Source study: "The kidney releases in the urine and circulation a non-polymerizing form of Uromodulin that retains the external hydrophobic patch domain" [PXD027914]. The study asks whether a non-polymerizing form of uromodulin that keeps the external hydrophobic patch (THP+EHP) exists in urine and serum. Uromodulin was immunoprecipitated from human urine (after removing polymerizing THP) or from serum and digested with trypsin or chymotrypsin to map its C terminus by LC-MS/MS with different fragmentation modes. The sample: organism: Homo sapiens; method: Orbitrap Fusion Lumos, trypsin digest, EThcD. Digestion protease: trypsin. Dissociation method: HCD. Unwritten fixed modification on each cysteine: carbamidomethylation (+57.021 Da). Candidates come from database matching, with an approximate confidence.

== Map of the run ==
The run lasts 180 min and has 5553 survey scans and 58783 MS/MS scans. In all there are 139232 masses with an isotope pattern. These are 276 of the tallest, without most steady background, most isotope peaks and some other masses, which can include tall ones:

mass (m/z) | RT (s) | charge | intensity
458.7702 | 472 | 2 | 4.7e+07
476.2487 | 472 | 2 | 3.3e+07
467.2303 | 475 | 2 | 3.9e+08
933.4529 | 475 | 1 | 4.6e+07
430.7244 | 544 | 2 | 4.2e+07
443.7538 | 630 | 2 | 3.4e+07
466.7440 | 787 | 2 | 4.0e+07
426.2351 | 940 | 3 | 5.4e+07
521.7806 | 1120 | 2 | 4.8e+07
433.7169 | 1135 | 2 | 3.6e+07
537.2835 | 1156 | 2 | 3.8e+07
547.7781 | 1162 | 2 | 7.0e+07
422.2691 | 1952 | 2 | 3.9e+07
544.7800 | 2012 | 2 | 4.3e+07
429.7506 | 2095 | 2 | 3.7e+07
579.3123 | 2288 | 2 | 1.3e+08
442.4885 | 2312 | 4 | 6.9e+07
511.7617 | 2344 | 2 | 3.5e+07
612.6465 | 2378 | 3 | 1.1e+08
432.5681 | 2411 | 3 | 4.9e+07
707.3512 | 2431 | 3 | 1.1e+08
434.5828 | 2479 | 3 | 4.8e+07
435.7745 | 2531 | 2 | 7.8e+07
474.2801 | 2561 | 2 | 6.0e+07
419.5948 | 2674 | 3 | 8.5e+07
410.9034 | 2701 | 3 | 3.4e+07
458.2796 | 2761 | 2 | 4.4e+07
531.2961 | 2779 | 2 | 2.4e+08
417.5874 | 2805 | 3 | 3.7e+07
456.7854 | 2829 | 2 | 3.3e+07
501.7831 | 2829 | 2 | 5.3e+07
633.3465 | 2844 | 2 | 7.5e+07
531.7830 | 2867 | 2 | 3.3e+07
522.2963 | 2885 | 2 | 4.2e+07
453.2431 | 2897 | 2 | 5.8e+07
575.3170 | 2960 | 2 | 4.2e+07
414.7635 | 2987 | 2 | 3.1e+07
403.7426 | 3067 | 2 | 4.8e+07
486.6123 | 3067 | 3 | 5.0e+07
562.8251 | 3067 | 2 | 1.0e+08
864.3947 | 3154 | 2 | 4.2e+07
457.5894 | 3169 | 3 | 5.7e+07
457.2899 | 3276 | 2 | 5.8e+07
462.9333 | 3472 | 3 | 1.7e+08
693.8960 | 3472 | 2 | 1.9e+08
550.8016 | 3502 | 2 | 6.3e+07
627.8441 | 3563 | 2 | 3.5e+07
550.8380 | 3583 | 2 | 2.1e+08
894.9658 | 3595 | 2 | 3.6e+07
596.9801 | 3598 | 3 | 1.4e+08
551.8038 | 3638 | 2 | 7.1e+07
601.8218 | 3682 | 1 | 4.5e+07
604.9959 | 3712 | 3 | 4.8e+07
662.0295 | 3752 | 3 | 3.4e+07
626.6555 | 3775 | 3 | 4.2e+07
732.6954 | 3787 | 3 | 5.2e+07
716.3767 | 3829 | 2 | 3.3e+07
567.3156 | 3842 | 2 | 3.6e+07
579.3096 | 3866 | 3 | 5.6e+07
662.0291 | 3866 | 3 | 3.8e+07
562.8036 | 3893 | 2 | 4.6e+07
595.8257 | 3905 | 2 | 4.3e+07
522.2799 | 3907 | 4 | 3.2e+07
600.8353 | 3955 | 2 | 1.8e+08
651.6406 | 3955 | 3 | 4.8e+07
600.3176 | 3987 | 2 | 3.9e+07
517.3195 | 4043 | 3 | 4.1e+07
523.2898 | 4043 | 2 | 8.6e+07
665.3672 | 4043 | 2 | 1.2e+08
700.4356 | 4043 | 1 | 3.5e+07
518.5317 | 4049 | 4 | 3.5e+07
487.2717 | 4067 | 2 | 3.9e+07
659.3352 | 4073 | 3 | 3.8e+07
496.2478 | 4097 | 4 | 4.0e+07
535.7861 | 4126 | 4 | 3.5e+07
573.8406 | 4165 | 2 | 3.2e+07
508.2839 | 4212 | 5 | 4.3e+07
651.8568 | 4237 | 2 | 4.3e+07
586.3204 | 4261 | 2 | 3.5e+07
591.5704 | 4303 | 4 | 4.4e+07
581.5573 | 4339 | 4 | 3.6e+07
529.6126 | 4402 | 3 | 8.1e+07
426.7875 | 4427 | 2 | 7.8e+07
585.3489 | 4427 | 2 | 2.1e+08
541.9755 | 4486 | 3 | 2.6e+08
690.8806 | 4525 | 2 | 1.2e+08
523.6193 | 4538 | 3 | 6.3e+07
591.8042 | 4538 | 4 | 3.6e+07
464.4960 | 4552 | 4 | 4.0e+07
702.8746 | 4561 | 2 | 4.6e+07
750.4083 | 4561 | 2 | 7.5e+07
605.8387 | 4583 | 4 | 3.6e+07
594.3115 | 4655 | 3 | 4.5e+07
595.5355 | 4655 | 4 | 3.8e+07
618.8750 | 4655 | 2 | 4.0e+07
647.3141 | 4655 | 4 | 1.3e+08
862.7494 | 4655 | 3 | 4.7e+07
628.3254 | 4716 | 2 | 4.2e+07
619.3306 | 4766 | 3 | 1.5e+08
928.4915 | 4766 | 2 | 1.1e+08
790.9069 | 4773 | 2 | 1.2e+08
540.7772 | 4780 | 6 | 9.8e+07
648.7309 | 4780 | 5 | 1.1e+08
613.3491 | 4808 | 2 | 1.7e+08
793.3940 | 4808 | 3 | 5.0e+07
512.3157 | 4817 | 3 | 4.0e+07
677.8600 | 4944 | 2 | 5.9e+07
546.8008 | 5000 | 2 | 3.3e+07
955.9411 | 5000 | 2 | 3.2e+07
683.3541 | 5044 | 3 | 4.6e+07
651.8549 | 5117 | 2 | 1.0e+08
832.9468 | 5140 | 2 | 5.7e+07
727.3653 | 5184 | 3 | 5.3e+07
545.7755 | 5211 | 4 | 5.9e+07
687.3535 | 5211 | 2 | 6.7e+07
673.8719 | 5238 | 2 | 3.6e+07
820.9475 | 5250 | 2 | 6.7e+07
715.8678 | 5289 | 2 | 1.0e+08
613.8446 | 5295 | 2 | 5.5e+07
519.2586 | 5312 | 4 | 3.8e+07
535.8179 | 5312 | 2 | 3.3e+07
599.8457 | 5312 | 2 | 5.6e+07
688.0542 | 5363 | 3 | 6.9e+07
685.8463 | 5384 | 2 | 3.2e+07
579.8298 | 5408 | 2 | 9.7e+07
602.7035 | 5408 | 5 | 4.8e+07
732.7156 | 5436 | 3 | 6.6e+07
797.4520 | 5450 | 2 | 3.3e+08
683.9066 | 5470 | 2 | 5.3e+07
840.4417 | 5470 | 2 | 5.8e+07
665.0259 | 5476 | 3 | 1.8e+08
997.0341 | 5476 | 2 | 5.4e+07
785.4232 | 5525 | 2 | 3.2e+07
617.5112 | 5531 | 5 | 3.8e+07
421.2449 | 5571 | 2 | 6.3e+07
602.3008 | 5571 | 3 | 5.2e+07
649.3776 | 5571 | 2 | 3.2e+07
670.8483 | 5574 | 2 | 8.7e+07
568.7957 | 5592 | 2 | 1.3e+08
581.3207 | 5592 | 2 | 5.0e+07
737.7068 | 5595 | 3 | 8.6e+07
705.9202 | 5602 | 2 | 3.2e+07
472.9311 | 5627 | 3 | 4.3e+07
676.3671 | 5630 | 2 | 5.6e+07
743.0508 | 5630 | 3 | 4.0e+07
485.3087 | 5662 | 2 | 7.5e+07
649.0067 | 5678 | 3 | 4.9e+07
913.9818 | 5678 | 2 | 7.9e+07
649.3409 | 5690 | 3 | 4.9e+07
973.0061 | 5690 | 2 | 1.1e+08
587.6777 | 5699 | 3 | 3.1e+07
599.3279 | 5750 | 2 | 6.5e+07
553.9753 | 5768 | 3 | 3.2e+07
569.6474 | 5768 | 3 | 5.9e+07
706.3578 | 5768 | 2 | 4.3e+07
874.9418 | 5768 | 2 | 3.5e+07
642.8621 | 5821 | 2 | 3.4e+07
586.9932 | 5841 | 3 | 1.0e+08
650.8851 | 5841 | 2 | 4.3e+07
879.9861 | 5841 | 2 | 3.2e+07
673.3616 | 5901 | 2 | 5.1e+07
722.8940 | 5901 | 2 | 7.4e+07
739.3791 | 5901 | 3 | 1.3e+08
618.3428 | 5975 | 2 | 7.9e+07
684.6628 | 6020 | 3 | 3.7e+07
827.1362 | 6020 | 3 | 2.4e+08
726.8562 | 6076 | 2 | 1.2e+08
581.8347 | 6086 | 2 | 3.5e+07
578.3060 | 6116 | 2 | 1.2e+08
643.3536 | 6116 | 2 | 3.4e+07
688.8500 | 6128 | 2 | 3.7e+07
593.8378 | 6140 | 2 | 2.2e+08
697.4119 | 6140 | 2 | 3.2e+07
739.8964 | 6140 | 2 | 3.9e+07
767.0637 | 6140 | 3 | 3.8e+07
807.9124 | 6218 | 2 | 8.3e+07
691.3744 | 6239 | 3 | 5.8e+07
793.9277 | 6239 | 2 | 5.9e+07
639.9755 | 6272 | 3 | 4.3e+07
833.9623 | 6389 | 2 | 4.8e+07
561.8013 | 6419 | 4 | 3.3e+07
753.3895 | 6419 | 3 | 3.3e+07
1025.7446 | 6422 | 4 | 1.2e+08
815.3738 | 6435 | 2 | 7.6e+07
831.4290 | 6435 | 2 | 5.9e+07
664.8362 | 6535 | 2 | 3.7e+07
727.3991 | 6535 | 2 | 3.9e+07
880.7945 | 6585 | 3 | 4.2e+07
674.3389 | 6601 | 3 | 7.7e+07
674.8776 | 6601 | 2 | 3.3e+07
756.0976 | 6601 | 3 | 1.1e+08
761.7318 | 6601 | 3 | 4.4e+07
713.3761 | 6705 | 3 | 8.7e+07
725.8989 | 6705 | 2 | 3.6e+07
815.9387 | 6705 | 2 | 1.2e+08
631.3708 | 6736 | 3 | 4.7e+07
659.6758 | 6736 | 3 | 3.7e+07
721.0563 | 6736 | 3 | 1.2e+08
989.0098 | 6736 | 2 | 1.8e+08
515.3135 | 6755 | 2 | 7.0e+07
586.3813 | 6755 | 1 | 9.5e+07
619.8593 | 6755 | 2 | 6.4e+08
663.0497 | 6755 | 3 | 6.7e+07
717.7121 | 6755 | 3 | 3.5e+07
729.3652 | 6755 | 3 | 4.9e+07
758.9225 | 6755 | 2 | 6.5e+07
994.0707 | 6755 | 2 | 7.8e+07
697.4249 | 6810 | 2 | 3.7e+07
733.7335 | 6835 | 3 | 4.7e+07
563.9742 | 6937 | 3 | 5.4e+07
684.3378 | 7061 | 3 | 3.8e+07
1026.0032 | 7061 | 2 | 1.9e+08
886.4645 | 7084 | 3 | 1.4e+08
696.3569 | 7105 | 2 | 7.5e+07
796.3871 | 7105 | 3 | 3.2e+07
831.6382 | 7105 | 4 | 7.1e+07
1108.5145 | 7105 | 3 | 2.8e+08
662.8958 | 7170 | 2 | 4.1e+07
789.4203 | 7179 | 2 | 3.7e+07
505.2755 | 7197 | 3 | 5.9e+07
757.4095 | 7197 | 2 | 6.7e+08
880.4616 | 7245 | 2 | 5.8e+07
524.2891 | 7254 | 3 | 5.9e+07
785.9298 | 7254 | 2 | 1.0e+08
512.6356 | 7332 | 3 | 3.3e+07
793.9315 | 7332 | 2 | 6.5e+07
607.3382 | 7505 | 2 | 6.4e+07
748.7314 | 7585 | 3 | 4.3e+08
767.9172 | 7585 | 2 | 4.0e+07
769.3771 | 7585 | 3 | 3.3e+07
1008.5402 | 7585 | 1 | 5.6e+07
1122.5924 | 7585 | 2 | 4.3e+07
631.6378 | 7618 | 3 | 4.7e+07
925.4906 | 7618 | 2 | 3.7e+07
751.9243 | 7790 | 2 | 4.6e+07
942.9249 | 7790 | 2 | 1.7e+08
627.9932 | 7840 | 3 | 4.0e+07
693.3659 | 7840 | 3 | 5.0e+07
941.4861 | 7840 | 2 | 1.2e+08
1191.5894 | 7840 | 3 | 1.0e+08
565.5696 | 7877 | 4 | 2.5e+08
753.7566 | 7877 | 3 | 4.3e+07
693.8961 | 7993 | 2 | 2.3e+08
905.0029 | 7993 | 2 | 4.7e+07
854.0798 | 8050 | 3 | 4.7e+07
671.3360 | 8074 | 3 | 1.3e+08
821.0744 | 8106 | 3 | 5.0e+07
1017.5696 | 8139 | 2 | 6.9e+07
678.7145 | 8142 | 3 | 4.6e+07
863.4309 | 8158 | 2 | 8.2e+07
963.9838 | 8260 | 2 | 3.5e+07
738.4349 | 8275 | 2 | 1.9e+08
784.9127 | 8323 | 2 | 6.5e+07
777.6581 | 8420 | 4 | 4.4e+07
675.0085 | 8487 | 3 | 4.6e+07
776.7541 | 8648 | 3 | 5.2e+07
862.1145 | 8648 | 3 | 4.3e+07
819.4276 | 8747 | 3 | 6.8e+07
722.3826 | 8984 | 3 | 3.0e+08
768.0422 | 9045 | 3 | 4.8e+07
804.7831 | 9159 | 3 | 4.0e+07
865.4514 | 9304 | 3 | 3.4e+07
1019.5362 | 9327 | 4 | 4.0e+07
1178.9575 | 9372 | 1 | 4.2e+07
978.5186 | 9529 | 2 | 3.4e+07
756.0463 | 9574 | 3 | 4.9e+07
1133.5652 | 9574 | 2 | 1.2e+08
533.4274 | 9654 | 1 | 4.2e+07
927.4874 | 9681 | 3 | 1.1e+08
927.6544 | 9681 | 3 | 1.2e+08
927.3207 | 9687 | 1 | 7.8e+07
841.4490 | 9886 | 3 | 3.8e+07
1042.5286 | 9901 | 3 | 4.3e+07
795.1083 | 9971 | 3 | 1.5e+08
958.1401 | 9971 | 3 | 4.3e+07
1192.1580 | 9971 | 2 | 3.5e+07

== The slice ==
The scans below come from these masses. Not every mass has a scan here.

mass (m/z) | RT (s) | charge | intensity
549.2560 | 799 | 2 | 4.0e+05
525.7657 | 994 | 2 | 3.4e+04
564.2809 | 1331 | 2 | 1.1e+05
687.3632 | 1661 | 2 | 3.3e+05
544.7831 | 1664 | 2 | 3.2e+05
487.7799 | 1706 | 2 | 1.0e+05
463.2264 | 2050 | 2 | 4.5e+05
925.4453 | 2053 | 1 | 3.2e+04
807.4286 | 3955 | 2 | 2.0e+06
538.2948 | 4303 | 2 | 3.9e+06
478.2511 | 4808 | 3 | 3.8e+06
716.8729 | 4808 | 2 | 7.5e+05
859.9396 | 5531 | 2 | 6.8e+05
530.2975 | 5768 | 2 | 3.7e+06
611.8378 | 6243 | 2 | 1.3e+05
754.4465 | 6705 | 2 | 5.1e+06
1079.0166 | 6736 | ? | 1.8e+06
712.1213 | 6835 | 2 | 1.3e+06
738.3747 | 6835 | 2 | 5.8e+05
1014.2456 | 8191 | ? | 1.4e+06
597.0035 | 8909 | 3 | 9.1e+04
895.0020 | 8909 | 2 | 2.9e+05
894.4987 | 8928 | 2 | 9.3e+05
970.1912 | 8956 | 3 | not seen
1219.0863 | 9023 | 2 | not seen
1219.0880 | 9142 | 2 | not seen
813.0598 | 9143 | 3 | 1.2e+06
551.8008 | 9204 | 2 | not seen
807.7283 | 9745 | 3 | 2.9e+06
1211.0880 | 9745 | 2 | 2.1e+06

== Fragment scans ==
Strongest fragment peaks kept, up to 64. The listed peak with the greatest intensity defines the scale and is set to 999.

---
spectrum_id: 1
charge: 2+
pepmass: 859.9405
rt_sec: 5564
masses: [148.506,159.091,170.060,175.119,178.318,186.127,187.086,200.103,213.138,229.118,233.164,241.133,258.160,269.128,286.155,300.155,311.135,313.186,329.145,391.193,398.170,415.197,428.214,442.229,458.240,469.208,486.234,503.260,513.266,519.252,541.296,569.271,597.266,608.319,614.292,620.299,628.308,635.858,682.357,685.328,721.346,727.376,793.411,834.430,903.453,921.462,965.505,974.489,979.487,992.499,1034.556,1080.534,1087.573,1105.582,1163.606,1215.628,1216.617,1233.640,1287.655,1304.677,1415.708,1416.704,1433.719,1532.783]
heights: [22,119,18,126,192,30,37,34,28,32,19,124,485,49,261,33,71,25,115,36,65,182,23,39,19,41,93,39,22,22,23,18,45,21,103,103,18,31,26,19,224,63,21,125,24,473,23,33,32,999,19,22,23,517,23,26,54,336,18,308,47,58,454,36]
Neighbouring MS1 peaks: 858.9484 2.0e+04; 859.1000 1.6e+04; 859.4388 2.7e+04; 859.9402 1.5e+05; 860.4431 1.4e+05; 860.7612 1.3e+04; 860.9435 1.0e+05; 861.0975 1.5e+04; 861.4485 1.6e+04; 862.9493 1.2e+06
Best candidate: WVEAQIASLTTQTDR (confidence 99%)
Fragment ions: y9 (992.499) | y10 (1105.582) | a2 (258.160) | y8 (921.462) | y13 (1433.719) | y11 (1233.640) | y12 (1304.677) | b2 (286.155) | y6 (721.346) | b3 (415.197) | y1 (175.119) | y7 (834.430) | imm. W (159.091) | int EAQ (329.145) | y5 (620.299) | b5 (614.292) | b4 (486.234) | int EAQ-18 (311.135) | b6 (727.376) | y13-17 (1416.704) | y11-17 (1216.617) | y13-18 (1415.708) | b5-17 (597.266) | int EAQI (442.229) | y3 (391.193) | y14 (1532.783) | int AQ (200.103) | y9-18 (974.489) | int VEA (300.155) | int VE (229.118) | y11-18 (1215.628) | int AQI (313.186) | y8-18 (903.453) | int VEAQ (428.214) | y10-18 (1087.573) | y4 (519.252) | y11-18(2+) (608.319) | a4 (458.240) | y12-17 (1287.655)

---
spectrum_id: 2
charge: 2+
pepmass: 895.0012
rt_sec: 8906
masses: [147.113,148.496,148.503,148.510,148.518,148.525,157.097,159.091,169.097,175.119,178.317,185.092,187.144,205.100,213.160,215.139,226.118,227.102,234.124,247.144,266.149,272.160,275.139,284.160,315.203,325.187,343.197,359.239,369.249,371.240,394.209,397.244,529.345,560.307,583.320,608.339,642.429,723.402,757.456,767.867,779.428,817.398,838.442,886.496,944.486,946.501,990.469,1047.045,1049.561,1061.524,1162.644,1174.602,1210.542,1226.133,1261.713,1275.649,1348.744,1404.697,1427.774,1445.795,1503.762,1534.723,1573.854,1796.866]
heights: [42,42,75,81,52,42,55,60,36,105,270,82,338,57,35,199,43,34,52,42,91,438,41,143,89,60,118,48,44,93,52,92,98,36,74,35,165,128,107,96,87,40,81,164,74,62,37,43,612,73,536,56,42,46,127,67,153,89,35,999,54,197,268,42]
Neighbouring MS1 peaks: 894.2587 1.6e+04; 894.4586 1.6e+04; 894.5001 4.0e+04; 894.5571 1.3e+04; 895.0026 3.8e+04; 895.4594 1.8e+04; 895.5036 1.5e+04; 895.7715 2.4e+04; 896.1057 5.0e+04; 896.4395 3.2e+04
Best candidate: TIGAPSVIYEDLGLALR with an M+1 precursor (confidence 99%)
Fragment ions: y13 (1445.795) | y9 (1049.561) | y10 (1162.644) | b3 (272.160) | a2 (187.144) | y15 (1573.854) | b2 (215.139) | y6 (642.429) | y8 (886.496) | y12 (1348.744) | int PSV (284.160) | y13(2+) (723.402) | y11 (1261.713) | b4 (343.197) | y7 (757.456) | y1 (175.119) | y5 (529.345) | int PSVI (397.244) | int PSV-18 (266.149) | a4 (315.203) | int PS (185.092) | b4-18 (325.187) | int PS-28 (157.097) | y3 (359.239) | int GAP (226.118) | int PSVIY (560.307) | int AP (169.097) | y13-18 (1427.774) | int VI (213.160) | b7-18 (608.339)

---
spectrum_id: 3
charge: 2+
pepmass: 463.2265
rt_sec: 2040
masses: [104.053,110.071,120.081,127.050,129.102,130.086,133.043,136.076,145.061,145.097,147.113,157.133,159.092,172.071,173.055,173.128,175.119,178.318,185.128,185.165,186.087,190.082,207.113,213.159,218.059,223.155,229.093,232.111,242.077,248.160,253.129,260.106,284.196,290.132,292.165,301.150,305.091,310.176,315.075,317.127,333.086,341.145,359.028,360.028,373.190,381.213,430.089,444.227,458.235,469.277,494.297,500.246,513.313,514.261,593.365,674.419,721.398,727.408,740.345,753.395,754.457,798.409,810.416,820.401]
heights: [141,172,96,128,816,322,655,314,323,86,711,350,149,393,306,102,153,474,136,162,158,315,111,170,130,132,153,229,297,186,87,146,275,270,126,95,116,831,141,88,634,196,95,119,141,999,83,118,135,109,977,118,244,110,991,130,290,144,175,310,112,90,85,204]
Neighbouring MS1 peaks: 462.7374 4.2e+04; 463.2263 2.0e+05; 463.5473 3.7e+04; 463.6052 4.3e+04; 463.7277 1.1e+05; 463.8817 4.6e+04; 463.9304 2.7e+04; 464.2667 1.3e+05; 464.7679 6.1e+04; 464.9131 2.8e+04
Best candidate: DGCVIAYK (confidence 99%)
Fragment ions: y3 (381.213) | y5 (593.365) | y4 (494.297) | y2 (310.176) | y1-18 (129.102) | y1 (147.113) | imm. C(cam) (133.043) | b3 (333.086) | int IA-28 (157.133) | a2 (145.061) | y1-17 (130.086) | imm. Y (136.076) | y6 (753.395) | b2 (173.055) | int VIA (284.196) | int CV-28 (232.111) | int VI (213.159) | int VI-28 (185.165) | int CV (260.106) | b3-18 (315.075) | int CVI (373.190) | int IA (185.128) | int GC (218.059) | y2-18 (292.165) | int CVIA (444.227) | a3 (305.091) | int GCV (317.127) | y7 (810.416)

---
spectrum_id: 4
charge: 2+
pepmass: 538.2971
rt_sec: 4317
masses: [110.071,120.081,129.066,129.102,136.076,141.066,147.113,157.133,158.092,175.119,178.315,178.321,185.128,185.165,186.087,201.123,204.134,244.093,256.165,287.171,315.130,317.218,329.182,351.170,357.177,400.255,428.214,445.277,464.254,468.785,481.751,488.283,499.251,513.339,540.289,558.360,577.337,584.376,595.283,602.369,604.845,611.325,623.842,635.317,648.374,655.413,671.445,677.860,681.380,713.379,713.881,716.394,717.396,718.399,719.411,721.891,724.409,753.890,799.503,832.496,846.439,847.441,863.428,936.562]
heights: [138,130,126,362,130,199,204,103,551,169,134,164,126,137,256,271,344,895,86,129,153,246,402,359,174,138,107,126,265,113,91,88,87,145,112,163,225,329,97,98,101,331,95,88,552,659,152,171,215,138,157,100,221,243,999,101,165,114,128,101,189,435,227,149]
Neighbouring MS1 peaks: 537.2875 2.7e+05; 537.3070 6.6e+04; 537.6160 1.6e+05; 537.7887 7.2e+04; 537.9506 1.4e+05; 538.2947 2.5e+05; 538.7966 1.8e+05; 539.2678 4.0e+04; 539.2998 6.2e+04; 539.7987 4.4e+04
Best candidate: AGDIAALIGM(ox)K (confidence 99%)
Fragment ions: y7 (719.411) | b3 (244.093) | y7-64 (655.413) | y6 (648.374) | a4 (329.182) | y1-18 (129.102) | y3 (351.170) | y6-64 (584.376) | y4 (464.254) | y5 (577.337) | y1 (147.113) | b4 (357.177) | y5-64 (513.339) | y4-64 (400.255) | y3-64 (287.171) | b2 (129.066) | b5 (428.214) | y8 (832.496) | b6 (499.251) | int IAA (256.165)

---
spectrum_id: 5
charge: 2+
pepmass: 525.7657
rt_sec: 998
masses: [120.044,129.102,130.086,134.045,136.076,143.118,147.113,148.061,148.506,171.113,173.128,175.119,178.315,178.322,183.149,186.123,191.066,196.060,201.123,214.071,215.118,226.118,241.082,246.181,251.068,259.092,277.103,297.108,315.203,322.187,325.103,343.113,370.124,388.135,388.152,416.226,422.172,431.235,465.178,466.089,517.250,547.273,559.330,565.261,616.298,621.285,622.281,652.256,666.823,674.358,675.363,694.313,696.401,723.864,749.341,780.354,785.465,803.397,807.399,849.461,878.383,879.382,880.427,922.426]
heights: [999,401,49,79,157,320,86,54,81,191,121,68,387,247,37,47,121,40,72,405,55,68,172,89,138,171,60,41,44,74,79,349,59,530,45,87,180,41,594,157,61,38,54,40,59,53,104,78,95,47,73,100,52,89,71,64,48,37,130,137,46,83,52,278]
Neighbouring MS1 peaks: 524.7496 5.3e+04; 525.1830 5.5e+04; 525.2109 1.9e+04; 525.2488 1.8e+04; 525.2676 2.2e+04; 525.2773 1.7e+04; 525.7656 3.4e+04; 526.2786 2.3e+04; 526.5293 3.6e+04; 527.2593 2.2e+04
Best candidate: KDLNEEFR (confidence 90%)
Fragment ions: y7 (922.426) | y6 (807.399) | y5 (694.313) | y2 (322.187) | y1 (175.119) | b2-18 (226.118) | parent-17(2+) (517.250)

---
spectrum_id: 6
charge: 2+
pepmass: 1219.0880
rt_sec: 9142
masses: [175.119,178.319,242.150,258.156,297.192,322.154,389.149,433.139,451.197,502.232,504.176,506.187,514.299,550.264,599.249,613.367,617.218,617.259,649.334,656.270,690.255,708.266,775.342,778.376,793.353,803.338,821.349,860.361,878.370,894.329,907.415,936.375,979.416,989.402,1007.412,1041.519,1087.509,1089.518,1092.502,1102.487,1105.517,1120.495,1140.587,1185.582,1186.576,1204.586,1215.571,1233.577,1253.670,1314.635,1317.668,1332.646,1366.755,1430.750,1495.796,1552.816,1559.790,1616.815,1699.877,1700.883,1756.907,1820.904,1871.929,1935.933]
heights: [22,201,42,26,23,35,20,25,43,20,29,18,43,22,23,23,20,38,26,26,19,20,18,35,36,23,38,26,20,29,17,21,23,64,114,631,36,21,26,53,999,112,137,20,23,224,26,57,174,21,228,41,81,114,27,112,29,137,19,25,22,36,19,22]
Best candidate: LAGMEDGFGEILVPTEEVVEM(ox)R (confidence 99%)
Fragment ions: y9 (1105.517) | y9-64 (1041.519) | y11 (1317.668) | y10 (1204.586) | y11-64 (1253.670) | y10-64 (1140.587) | y14 (1616.815) | b10 (1007.412) | y12 (1430.750) | y14-64 (1552.816) | b11 (1120.495) | y12-64 (1366.755) | b10-18 (989.402) | b12 (1233.577) | b11-18 (1102.487) | y3 (451.197) | b3 (242.150) | b13 (1332.646) | b6 (617.259) | b8 (821.349) | a8 (793.353) | y9-18 (1087.509) | y16 (1820.904) | y6 (778.376) | y2 (322.154) | y13 (1559.790) | y13-64 (1495.796) | b12-18 (1215.571) | y2-64 (258.156) | b7-18 (656.270) | a11 (1092.502) | y5 (649.334) | b9-18 (860.361) | int GMED (433.139) | y15-64 M+1 (1700.883) | b6-18 (599.249) | b8-18 (803.338) | y10-18 (1186.576) | a10 (979.416) | y16-64 (1756.907) | y4 (550.264) | y17 (1935.933) | y1 (175.119) | b13-18 (1314.635) | b5 (502.232) | int AGME (389.149) | b9 (878.370) | y17-64 (1871.929) | y15-64 (1699.877) | y7 (907.415)

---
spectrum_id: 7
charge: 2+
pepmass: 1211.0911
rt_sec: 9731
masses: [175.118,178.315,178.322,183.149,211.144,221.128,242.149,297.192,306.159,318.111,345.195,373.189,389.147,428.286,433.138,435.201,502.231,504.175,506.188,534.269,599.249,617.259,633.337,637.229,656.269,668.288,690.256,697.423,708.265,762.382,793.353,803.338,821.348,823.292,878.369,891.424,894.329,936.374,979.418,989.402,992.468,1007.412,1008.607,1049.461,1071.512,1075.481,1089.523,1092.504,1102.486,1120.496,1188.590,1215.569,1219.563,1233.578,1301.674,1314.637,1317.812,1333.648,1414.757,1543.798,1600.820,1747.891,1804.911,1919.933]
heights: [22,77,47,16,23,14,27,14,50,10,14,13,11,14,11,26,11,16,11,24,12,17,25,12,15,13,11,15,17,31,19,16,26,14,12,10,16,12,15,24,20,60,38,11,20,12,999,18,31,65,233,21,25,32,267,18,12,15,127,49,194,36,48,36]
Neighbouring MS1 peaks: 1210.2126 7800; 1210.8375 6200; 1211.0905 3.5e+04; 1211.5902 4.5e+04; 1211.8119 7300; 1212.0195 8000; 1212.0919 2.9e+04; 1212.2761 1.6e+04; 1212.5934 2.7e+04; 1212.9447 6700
Relative to scan 6, this peptide measures about 15.99 Da lighter. Shared peaks include scan 6's b5, b6, b8, b9, b10, b11, b12 and y1. Shifted by that mass: that scan's y2 to 306.159, y3 to 435.201, y4 to 534.269, y5 to 633.337, y6 to 762.382.
Best candidate: LAGMEDGFGEILVPTEEVVEMR (confidence 99%)
Fragment ions: y9 (1089.523) | y11 (1301.674) | y10 (1188.590) | y14 (1600.820) | y12 (1414.757) | b11 (1120.496) | b10 (1007.412) | y2 (306.159) | y13 (1543.798) | y16 (1804.911) | y15 (1747.891) | y17 (1919.933) | b12 (1233.578) | b11-18 (1102.486) | y6 (762.382) | b3 (242.149) | y3 (435.201) | b8 (821.348) | y5 (633.337) | b10-18 (989.402) | y4 (534.269) | y1 (175.118) | b12-18 (1215.569) | y9-18 (1071.512) | y8 (992.468) | a8 (793.353) | a11 (1092.504) | b13-18 (1314.637) | b6 (617.259) | b8-18 (803.338) | a10 (979.418) | b7-18 (656.269) | a4 (345.195) | b4 (373.189) | b9 (878.369) | b6-18 (599.249) | int AGME (389.147) | int GMED (433.138) | b5 (502.231) | int GME (318.111) | y7 (891.424)

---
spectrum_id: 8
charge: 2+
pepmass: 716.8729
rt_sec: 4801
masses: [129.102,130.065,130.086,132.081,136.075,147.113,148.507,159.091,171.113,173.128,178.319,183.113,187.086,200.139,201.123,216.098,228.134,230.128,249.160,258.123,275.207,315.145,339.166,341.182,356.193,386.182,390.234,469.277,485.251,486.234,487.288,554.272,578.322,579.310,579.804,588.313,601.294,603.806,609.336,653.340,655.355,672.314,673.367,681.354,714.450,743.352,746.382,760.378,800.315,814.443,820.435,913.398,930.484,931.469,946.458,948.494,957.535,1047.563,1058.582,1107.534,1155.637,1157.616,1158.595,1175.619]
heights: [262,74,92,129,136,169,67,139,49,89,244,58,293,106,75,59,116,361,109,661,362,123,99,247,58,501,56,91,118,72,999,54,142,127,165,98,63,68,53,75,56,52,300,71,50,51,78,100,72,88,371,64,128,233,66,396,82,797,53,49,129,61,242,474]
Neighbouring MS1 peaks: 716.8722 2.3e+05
Best candidate: AWQVQFWPDKK (confidence 99%)
Fragment ions: y4 (487.288) | y8 (1047.563) | b2 (258.123) | b3 (386.182) | y9 (1175.619) | y7 (948.494) | y6 (820.435) | y2 (275.207) | a2 (230.128) | y5 (673.367) | y1-18 (129.102) | int PDK (341.182) | y9-17 (1158.595) | y7-17 (931.469) | y1 (147.113) | y9-17(2+) (579.804) | imm. W (159.091) | y7-18 (930.484) | y9-18(2+) (579.310) | int WQ (315.145) | b4 (485.251) | int QV (228.134) | int QV-28 (200.139) | b6 (760.378) | y9(2+) (588.313) | y1-17 (130.086) | y4-18 (469.277) | y10(2+) (681.354) | b7 (946.458) | y9-18 (1157.616) | int QVQ (356.193) | y3 (390.234) | y5-18 (655.355) | b6-17 (743.352)

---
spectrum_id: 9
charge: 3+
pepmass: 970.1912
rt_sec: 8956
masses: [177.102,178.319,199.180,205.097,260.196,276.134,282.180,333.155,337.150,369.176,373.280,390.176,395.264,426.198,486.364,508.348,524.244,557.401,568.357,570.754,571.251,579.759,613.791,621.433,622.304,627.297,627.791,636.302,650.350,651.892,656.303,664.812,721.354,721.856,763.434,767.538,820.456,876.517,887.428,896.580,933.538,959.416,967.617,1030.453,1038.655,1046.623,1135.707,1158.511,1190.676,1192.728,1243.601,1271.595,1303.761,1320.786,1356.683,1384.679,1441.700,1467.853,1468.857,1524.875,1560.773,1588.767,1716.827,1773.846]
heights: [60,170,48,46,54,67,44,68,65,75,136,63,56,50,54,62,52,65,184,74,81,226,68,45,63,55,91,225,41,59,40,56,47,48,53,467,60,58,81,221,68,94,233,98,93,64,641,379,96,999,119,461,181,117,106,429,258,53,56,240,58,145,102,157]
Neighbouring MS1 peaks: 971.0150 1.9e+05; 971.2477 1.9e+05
Best candidate: GGSNSGLRDDAQLIGFQGPAAEPIAILLK (confidence 99%)
Fragment ions: y12 (1192.728) | y11 (1135.707) | y7 (767.538) | b13 (1271.595) | b14 (1384.679) | b12 (1158.511) | b15 (1441.700) | y15 (1524.875) | y9 (967.617) | b12(2+) (579.759) | b13(2+) (636.302) | y8 (896.580) | y11(2+) (568.357) | y13-17 (1303.761) | b18 (1773.846) | b16 (1588.767) | y3 (373.280) | a13 (1243.601) | y13 (1320.786) | a14 (1356.683) | b17 (1716.827) | b11 (1030.453) | b10 (959.416) | y10 (1038.655) | b13-17(2+) (627.791) | b12-17(2+) (571.251) | b18(2+) (887.428) | int PAAE (369.176) | b12-18(2+) (570.754) | int GFQ (333.155) | int FQ (276.134) | y5 (557.401) | int GFQG (390.176) | int PIAIL (508.348) | int GF-28 (177.102) | y13-18(2+) (651.892) | a16 (1560.773) | int PIAI (395.264) | y14 M+1 (1468.857) | b13-18(2+) (627.297) | y4 (486.364) | y2 (260.196) | y14 (1467.853) | b15(2+) M+1 (721.856) | b15(2+) (721.354) | int GF (205.097) | int PIAILL (621.433) | int PIA (282.180)

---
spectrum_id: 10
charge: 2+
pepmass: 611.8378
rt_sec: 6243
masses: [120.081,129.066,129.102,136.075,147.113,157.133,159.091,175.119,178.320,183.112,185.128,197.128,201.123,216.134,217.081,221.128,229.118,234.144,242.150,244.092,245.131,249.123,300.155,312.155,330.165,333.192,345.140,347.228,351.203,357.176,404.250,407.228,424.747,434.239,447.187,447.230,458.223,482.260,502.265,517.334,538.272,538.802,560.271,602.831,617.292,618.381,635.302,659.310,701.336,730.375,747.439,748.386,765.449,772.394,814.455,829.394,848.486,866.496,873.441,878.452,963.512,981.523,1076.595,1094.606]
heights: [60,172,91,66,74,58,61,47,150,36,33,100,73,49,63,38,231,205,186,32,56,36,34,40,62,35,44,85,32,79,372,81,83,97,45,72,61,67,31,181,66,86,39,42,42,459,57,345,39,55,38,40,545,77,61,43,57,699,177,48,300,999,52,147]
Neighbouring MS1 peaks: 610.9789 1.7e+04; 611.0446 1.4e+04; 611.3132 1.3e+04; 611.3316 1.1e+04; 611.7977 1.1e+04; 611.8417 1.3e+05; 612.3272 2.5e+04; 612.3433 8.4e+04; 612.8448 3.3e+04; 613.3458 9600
Best candidate: GALDTFTLGLSK (confidence 75%) or GALDTFTIGLSK (confidence 25%)
Mass alone cannot separate the I and L versions.
Fragment ions for the leading candidate: y9 (981.523) | y8 (866.496) | y7 (765.449) | y6 (618.381) | y4 (404.250) | y9-18 (963.512) | int LD (229.118) | y2 (234.144) | b3 (242.150) | y5 (517.334) | b2 (129.066) | y10 (1094.606) | y1-18 (129.102) | y10-18(2+) (538.802) | y3 (347.228) | y8-18(2+) (424.747) | b4 (357.176) | y1 (147.113) | int LS (201.123) | y9-18(2+) (482.260) | int DT (217.081) | int LDT (330.165) | b5 (458.223) | imm. F (120.081) | int AL-28 (157.133) | y8-18 (848.486) | y10-18 (1076.595) | y2-18 (216.134) | parent-18(2+) (602.831) | int LDT-18 (312.155) | y7-18 (747.439) | int TF-28 (221.128) | int TF (249.123) | int LS-18 (183.112) | int ALD (300.155) | int AL (185.128)

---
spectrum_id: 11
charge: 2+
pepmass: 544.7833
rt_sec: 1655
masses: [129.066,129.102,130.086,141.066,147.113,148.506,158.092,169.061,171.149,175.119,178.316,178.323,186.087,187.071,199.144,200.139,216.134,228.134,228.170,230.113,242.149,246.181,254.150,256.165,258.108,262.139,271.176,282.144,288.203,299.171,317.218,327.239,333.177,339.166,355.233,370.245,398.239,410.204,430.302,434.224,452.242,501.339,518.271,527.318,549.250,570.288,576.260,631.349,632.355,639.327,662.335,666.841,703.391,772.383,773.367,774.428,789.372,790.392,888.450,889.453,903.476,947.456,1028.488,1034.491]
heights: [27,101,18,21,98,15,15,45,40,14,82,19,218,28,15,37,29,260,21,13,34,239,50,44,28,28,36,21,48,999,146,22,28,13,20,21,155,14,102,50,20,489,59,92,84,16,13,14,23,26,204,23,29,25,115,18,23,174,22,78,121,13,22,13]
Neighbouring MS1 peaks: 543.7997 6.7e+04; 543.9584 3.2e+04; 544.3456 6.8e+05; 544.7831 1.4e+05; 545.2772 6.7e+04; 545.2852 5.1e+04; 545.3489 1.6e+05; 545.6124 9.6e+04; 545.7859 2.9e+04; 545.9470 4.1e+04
Best candidate: ANIQLDTADK (confidence 99%)
Fragment ions: b3 (299.171) | int NI (228.134) | b2 (186.087) | y6 (662.335) | y7 (790.392) | y8 (903.476) | y7-17 (773.367) | y1-18 (129.102) | y1 (147.113) | y5 (549.250) | y4 (434.224) | b2-17 (169.061) | int NI-28 (200.139) | a3 (271.176) | int IQ (242.149) | int AD (187.071) | y2 (262.139) | y3 (333.177) | y7-18 (772.383) | b3-17 (282.144) | int IQL (355.233) | y8(2+) (452.242) | y1-17 (130.086) | a2 (158.092) | b4-17 (410.204)

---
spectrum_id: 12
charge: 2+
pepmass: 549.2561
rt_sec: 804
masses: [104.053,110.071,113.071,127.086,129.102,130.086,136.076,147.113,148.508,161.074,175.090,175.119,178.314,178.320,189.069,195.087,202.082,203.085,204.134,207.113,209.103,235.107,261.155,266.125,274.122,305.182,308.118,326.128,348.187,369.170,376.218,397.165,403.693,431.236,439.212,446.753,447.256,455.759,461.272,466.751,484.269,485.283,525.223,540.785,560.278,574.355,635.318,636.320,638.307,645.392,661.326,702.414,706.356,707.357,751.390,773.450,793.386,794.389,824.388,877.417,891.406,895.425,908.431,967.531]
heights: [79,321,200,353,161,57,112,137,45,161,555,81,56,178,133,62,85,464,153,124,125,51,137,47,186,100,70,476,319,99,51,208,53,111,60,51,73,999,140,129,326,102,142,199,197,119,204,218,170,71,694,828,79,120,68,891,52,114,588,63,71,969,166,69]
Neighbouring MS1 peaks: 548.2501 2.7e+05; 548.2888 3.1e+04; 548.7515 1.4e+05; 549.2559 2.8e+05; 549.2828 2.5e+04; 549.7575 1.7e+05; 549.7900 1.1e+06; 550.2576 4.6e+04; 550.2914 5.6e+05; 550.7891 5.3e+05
Best candidate: AMAYTEQQR (confidence 99%)
Fragment ions: y7 (895.425) | y5 (661.326) | y6 (824.388) | a2 (175.090) | b2 (203.085) | y4 (560.278) | b3 (274.122) | imm. Y (136.076) | y3 (431.236) | y1 (175.119) | imm. M (104.053) | y7-18 (877.417) | y7-18(2+) (439.212) | y6-18(2+) (403.693)
Another precursor seems to contribute: MGHAGAIISGGK (2+, m/z 549.79): y1 (147.113) | b2 (189.069) | y2 (204.134) | y3 (261.155) | b3 (326.128) | y4 (348.187) | b4 (397.165) | y5 (461.272) | b6 (525.223) | y6 (574.355) | b7 (638.307) | y7 (645.392) | y8 (702.414) | b8 (751.390) | y9 (773.450) | y11 (967.531)

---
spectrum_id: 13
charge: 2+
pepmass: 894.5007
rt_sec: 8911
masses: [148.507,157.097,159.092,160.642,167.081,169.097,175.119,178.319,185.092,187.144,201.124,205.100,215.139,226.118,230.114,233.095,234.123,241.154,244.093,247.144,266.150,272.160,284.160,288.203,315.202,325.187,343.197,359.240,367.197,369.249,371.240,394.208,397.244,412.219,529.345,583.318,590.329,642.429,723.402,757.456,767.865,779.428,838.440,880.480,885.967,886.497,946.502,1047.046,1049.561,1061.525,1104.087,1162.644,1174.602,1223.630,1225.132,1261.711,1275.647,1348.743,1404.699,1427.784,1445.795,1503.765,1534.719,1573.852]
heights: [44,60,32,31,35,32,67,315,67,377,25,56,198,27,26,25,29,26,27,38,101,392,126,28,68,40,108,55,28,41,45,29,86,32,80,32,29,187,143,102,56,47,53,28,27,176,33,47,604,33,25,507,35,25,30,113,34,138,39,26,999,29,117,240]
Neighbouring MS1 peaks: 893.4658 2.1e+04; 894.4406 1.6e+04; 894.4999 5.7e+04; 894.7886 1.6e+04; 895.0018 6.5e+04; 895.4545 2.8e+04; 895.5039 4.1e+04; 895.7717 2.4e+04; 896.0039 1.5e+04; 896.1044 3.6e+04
Best candidate: TIGAPSVIYEDLGLALR (confidence 99%)
Fragment ions: y13 (1445.795) | y9 (1049.561) | y10 (1162.644) | b3 (272.160) | a2 (187.144) | y15 (1573.852) | b2 (215.139) | y6 (642.429) | y8 (886.497) | y13(2+) (723.402) | y12 (1348.743) | int PSV (284.160) | y11 (1261.711) | b4 (343.197) | y7 (757.456) | int PSV-18 (266.150) | int PSVI (397.244) | y5 (529.345) | a4 (315.202) | y1 (175.119) | int PS (185.092) | int PS-28 (157.097) | y3 (359.240) | b4-18 (325.187) | int PS-18 (167.081) | int AP (169.097) | y2 (288.203) | int GAP (226.118) | y13-18 (1427.784)

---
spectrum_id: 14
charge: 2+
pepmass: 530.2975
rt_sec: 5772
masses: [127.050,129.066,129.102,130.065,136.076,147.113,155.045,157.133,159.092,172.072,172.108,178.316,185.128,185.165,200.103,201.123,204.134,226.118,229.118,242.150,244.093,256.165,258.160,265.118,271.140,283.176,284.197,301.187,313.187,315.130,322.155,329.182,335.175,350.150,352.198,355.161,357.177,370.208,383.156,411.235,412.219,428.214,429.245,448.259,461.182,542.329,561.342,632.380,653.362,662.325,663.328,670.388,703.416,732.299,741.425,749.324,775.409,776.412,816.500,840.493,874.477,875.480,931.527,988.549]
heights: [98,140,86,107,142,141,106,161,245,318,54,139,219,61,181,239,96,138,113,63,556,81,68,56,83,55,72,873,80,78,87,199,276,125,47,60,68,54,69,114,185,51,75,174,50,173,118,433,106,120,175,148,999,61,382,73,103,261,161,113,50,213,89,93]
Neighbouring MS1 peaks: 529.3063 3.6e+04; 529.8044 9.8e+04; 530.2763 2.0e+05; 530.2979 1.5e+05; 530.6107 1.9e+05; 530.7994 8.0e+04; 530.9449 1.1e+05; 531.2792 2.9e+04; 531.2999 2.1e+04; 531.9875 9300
Against scan 4, the neutral mass is about 16.00 Da lighter. Shared peaks include that scan's b2, b3, b4, b5 and y1. Shifted by that mass: that scan's y3 to 335.175, y4 to 448.259, y5 to 561.342, y6 to 632.380, y7 to 703.416.
Best candidate: AGDIAALIGMK (confidence 99%)
Fragment ions: y7 (703.416) | b3 (244.093) | y6 (632.380) | y3 (335.175) | a4 (329.182) | y4 (448.259) | y8 (816.500) | y1 (147.113) | b2 (129.066) | y5 (561.342) | y10 (988.549) | y9 (931.527) | y1-18 (129.102) | int IAA (256.165) | int LIG (284.197) | b4 (357.177) | b5 (428.214)
Another precursor seems to contribute: GNVEYWVAQIQPGK (3+, m/z 530.28): b2 (172.072) | y2 (204.134) | b3 (271.140) | y3 (301.187) | y4 (429.245) | y5 (542.329) | y6 (670.388) | y7 (741.425) | b6 (749.324) | y8 (840.493)

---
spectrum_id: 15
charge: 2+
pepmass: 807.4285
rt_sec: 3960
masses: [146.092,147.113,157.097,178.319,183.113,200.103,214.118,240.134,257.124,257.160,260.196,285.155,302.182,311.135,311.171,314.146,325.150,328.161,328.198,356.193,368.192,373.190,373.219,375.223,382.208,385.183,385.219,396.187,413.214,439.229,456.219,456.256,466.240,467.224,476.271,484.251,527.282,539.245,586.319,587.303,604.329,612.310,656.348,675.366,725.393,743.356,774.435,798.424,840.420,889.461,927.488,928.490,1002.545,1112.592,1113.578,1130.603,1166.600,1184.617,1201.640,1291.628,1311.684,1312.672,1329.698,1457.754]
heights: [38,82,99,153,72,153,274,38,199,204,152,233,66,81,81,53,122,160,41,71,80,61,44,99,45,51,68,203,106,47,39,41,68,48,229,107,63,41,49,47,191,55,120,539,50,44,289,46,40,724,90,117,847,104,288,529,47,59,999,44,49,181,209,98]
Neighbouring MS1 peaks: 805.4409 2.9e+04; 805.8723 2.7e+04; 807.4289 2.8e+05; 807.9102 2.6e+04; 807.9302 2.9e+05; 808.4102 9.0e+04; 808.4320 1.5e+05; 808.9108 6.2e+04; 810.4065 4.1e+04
Best candidate: GVGAQAQLDVAQTDLK (confidence 99%)
Fragment ions: y11 (1201.640) | y9 (1002.545) | y8 (889.461) | y6 (675.366) | y10 (1130.603) | y7 (774.435) | y10-17 (1113.578) | b3 (214.118) | b4 (285.155) | y4 (476.271) | y12 (1329.698) | a4 (257.160) | b5-17 (396.187) | int GAQ (257.124) | y5 (604.329) | y12-17 (1312.672) | int QAQ (328.161) | int AQ (200.103) | y2 (260.196) | y12-18(2+) (656.348) | b6 (484.251) | b5 (413.214) | y10-18 (1112.592) | b2 (157.097) | y3 (375.223) | y14 (1457.754) | y1 (147.113) | int VGAQ (356.193) | b6-18 (466.240) | a5 (385.219) | y11-17 (1184.617) | b7 (612.310) | b8 (725.393) | y12-18 (1311.684) | y5-18 (586.319) | b6-17 (467.224) | y5-17 (587.303) | parent-18(2+) (798.424) | a6 (456.256) | b9 (840.420)

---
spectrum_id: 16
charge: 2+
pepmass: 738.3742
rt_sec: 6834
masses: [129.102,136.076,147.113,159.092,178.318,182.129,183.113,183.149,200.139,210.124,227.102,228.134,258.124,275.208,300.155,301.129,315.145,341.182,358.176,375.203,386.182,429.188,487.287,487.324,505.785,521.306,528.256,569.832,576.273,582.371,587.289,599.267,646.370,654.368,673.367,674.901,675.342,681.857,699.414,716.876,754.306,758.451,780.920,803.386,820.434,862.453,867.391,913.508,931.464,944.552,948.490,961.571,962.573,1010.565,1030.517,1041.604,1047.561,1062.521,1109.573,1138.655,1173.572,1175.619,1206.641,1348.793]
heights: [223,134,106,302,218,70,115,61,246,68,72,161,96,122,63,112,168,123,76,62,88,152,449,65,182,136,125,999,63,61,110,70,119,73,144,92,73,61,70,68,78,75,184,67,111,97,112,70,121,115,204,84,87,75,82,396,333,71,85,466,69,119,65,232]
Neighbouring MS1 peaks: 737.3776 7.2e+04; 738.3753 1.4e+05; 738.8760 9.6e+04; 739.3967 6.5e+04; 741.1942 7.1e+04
Against scan 8, this peptide measures about 43.00 Da heavier. Shared peaks include that scan's y1, y2, y4, y5, y6, y7, y8 and y9. Shifted by that mass: scan 8's b2 to 301.129, b3 to 429.188, b4 to 528.256, b6 to 803.386.
Best candidate: (carb)-AWQVQFWPDKK (confidence 85%) or none of these (confidence 15%)
Fragment ions: y4 (487.287) | y8 (1047.561) | imm. W (159.092) | y1-18 (129.102) | y7 (948.490) | b3 (429.188) | y5 (673.367) | b4 (528.256) | int PDK (341.182) | y2 (275.208) | y7-17 (931.464) | y9 (1175.619) | b2 (301.129) | y6 (820.434) | y1 (147.113) | b6 (803.386) | int VQF (375.203)

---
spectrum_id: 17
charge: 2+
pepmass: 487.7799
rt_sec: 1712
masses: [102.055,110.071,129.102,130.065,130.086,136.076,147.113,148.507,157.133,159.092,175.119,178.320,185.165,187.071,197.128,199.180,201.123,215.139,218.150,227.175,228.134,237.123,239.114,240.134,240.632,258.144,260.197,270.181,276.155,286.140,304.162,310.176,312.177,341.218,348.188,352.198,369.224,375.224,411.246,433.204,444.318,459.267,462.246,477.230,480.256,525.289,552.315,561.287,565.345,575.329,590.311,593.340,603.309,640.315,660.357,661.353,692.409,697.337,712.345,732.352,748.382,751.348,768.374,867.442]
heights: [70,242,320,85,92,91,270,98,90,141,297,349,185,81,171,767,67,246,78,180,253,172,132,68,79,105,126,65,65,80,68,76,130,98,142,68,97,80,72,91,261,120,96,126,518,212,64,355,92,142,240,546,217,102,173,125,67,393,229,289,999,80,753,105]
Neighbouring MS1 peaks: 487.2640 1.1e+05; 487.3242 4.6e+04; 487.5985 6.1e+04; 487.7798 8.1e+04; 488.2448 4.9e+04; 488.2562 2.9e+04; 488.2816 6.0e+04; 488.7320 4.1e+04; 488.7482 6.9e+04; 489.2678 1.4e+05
Best candidate: LISAIENSK (confidence 85%) or LLSAIENSK (confidence 15%)
Mass alone cannot separate the I and L versions.
Fragment ions for the leading candidate: y7 (748.382) | a2 (199.180) | y1-18 (129.102) | y1 (147.113) | y5 (590.311) | b2 (227.175) | y3 (348.188) | y4 (477.230) | y6 (661.353) | y1-17 (130.086) | imm. E (102.055)

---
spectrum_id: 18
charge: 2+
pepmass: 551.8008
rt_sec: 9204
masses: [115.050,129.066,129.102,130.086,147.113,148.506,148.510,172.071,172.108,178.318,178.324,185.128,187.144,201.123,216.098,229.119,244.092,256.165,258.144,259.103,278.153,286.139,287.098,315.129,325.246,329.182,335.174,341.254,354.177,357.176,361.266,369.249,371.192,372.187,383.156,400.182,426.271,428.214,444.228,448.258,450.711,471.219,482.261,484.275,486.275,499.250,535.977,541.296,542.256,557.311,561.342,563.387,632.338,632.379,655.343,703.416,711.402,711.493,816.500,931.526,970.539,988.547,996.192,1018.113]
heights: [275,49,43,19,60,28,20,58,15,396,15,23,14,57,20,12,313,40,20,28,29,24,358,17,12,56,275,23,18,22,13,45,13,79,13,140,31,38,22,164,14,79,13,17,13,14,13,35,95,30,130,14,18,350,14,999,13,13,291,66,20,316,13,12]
Compared with scan 14, this peptide measures about 43.01 Da heavier. The peaks in common include that scan's y3, y4, y5, y6, y7, y8, y9 and y10. Shifted by that mass: scan 14's b2 to 172.071, b3 to 287.098, b4 to 400.182, b5 to 471.219.
Best candidate: (carb)-AGDIAALIGMK (confidence 85%) or none of these (confidence 15%)
Fragment ions: y7 (703.416) | b3 (287.098) | y6 (632.379) | y10 (988.547) | y8 (816.500) | b1 (115.050) | y3 (335.174) | y4 (448.258) | b4 (400.182) | y5 (561.342) | b6 (542.256) | a4 (372.187) | b5 (471.219) | y9 (931.526) | y1 (147.113) | b2 (172.071) | int DI-28 (201.123) | int IAAL (369.249) | y1-18 (129.102) | int IAA (256.165) | y2 (278.153) | a3 (259.103) | int GDI (286.139) | int IA (185.128) | int GDIA (357.176) | y10-18 (970.539) | y1-17 (130.086) | b7 (655.343) | int DIAA (371.192) | int DI (229.119)

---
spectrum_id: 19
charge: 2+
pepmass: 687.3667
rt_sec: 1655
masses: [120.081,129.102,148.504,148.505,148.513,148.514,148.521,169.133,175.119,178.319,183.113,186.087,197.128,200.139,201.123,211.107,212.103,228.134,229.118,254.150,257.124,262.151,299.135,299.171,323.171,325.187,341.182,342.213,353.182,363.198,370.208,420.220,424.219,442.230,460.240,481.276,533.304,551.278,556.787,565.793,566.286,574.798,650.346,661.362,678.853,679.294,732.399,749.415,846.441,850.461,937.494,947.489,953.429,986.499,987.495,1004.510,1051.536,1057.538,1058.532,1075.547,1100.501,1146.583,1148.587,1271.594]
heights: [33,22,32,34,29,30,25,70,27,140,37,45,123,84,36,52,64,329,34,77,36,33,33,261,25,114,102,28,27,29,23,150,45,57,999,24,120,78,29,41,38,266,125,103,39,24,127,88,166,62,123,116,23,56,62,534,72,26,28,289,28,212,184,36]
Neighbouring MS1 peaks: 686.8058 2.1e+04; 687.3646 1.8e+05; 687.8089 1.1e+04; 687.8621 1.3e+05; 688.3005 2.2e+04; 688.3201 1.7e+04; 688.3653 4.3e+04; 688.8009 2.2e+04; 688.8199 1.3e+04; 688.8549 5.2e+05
Best candidate: LNAAGTNAQLGTSR (confidence 90%)
Fragment ions: y10 (1004.510) | b2 (228.134) | y11 (1075.547) | b3 (299.171) | y12 (1146.583) | y8 (846.441) | y4 (420.220) | y7 (732.399) | y5 (533.304) | y9 (947.489) | y6 (661.362) | a2 (200.139) | y10-18 M+1 (987.495) | y10-18 (986.499) | b2-17 (211.107) | int NA (186.087) | parent-17(2+) (678.853) | int NAA (257.124) | y2 (262.151) | y3 (363.198) | y11-18 M+1 (1058.532) | a4 (342.213) | b4-17 (353.182) | y1 (175.119) | y11-18 (1057.538) | b4 (370.208)

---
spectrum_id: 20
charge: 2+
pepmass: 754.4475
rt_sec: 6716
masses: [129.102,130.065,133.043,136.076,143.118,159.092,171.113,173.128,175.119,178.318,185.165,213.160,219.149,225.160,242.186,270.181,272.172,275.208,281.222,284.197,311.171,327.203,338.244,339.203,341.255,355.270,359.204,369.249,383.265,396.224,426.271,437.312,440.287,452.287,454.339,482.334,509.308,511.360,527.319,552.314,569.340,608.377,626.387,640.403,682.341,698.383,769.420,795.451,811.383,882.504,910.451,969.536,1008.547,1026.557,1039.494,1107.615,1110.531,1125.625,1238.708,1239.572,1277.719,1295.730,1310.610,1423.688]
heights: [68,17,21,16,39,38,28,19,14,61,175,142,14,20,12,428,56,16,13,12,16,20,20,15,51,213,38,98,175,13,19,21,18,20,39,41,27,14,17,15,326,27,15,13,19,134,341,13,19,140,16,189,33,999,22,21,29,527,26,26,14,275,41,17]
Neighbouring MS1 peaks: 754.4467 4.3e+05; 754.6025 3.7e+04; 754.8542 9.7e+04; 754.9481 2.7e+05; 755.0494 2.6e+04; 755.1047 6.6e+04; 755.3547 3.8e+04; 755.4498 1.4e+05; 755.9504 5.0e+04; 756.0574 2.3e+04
Best candidate: IVGLVGSLAEPLSPR (confidence 98%)
Fragment ions: y10 (1026.557) | y11 (1125.625) | b3 (270.181) | y7 (769.420) | y5 (569.340) | y13 (1295.730) | a4 (355.270) | y9 (969.536) | a2 (185.165) | b4 (383.265) | b2 (213.160) | y8 (882.504) | y6 (698.383) | int VGLV (369.249) | y2 (272.172) | b5 (482.334) | a5 (454.339) | int GL-28 (143.118) | y3 (359.204) | y10-18 (1008.547) | int GL (171.113) | b7-18 (608.377) | y12 (1238.708) | y11-18 (1107.615) | int GLVG (327.203) | y5-17 (552.314) | b7 (626.387) | y1 (175.119) | y13-18 (1277.719) | a3 (242.186)

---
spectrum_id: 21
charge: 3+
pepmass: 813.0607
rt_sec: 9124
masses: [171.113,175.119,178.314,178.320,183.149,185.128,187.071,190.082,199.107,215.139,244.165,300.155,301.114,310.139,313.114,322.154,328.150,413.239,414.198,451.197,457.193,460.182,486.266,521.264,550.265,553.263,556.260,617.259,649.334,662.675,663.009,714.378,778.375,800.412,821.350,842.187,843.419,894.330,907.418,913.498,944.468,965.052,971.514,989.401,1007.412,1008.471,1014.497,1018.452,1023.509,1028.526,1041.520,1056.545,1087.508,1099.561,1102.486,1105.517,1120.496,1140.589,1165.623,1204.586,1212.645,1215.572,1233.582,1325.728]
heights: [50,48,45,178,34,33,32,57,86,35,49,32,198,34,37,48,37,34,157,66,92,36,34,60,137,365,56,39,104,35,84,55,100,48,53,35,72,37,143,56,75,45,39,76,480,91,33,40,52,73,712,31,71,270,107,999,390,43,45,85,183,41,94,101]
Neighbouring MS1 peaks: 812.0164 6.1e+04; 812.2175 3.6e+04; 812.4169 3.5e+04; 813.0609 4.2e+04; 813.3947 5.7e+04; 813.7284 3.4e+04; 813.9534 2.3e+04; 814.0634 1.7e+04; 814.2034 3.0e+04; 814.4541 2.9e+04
The same neutral mass as scan 6, at another charge and at about the same time. Shared peaks include scan 6's y2, y3, y4, y5, y6, y7, y9 and y10.
Best candidate: LAGMEDGFGEILVPTEEVVEM(ox)R (confidence 99%)
Fragment ions: y9 (1105.517) | y9-64 (1041.520) | b10 (1007.412) | b11 (1120.496) | y9(2+) (553.263) | y7 (907.418) | y4 (550.265) | b11-18 (1102.486) | y5 (649.334) | y6 (778.375) | b12 (1233.582) | int PTEE (457.193) | y8 (1008.471) | int PT (199.107) | y10 (1204.586) | b10-18 (989.401) | y8-64 (944.468) | y7-64 (843.419) | y9-18 (1087.508) | y3 (451.197) | y9-64(2+) (521.264) | int PTEEV (556.260) | y6-64 (714.378) | b8 (821.350) | int PT-28 (171.113) | y1 (175.119) | y2 (322.154) | y10-64 (1140.589) | b12-18 (1215.572) | b6 (617.259) | int PTE (328.150) | int GEIL (413.239) | y4-64 (486.266) | int PTE-18 (310.139) | b2 (185.128) | int GEI (300.155) | int GE (187.071)

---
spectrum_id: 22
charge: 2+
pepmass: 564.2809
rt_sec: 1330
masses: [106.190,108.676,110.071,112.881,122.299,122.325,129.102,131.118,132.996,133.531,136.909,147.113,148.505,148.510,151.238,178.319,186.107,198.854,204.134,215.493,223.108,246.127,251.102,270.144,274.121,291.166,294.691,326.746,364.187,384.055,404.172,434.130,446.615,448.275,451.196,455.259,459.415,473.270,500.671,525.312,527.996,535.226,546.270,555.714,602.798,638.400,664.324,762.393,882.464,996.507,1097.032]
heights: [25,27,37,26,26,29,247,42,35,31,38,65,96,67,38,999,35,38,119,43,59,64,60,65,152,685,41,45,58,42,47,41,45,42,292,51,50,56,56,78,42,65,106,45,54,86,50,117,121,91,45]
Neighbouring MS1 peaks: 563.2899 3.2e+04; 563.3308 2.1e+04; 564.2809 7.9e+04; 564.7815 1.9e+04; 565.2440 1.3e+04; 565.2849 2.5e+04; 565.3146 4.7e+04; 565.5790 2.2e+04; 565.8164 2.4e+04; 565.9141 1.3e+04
Best candidate: MNDELQHLK (confidence 85%) or none of these (confidence 15%)
Fragment ions: y1-18 (129.102) | y7 (882.464) | y8 (996.507) | y5 (638.400) | y4 (525.312) | y1 (147.113) | imm. H (110.071)

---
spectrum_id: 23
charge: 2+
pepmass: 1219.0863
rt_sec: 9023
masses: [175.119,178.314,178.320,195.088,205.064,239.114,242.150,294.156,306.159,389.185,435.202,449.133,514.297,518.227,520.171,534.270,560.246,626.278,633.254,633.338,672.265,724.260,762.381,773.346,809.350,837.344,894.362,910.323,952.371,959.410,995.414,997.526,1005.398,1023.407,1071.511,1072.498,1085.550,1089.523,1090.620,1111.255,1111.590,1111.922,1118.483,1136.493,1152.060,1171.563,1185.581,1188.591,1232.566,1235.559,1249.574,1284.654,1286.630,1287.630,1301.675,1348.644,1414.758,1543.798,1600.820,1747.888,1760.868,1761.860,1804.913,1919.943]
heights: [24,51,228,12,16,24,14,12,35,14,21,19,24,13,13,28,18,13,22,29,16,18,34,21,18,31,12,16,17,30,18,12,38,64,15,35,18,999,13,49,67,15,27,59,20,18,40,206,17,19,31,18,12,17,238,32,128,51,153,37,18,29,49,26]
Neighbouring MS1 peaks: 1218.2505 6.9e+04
Compared with scan 7, this peptide measures about 15.99 Da heavier. The peaks in common include that scan's y10, y11, y12, y13, y14, y15, y16 and y17. Moved by the same mass: scan 7's b4 to 389.185, b5 to 518.227, b6 to 633.254, b8 to 837.344, b9 to 894.362.
Best candidate: LAGM(ox)EDGFGEILVPTEEVVEMR (confidence 99%)
Fragment ions: y9 (1089.523) | y11 (1301.675) | y10 (1188.591) | y14 (1600.820) | y12 (1414.758) | b10 (1023.407) | b11 (1136.493) | y13 (1543.798) | y16 (1804.913) | b12-64 (1185.581) | b10-18 (1005.398) | y15 (1747.888) | y9-17 (1072.498) | y2 (306.159) | y6 (762.381) | b13 (1348.644) | b12 (1249.574) | b8 (837.344) | b10-64 (959.410) | y5 (633.338) | y4 (534.270) | b11-18 (1118.483) | y17 (1919.943) | y1 (175.119) | b6 (633.254) | b8-64 (773.346) | y3 (435.202) | int GM(ox)ED (449.133) | a8 (809.350) | a10 (995.414) | y11-17 (1284.654) | y10-17 (1171.563) | b7-18 (672.265) | int GM(ox) (205.064) | y9-18 (1071.511) | b3 (242.150) | b4 (389.185) | b7-64 (626.278) | b5 (518.227) | b9 (894.362)

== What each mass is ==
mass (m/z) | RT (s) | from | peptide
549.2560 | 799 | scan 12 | AMAYTEQQR
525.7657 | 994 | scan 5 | KDLNEEFR
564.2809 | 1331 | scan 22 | MNDELQHLK
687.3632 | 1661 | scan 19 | LNAAGTNAQLGTSR
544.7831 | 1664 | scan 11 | ANIQLDTADK
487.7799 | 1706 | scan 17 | LISAIENSK
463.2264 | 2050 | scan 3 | DGCVIAYK
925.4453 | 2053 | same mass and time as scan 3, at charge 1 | DGCVIAYK
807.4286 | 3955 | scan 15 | GVGAQAQLDVAQTDLK
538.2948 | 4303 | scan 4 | AGDIAALIGM(ox)K
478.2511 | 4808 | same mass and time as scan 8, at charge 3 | AWQVQFWPDKK
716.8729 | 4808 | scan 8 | AWQVQFWPDKK
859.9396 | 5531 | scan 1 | WVEAQIASLTTQTDR
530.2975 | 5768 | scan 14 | AGDIAALIGMK
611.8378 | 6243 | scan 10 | GALDTFTLGLSK (I or L uncertain)
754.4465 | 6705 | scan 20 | IVGLVGSLAEPLSPR
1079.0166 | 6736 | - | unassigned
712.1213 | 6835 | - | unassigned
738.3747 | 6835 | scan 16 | (carb)-AWQVQFWPDKK
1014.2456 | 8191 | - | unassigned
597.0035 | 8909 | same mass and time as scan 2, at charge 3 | TIGAPSVIYEDLGLALR with an M+1 precursor
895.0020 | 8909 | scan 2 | TIGAPSVIYEDLGLALR with an M+1 precursor
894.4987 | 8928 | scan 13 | TIGAPSVIYEDLGLALR
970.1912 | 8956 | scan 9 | GGSNSGLRDDAQLIGFQGPAAEPIAILLK
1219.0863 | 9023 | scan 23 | LAGM(ox)EDGFGEILVPTEEVVEMR
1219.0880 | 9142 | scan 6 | LAGMEDGFGEILVPTEEVVEM(ox)R
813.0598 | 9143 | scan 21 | LAGMEDGFGEILVPTEEVVEM(ox)R
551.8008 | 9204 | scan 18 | (carb)-AGDIAALIGMK
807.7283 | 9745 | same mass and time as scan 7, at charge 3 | LAGMEDGFGEILVPTEEVVEMR
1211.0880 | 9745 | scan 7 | LAGMEDGFGEILVPTEEVVEMR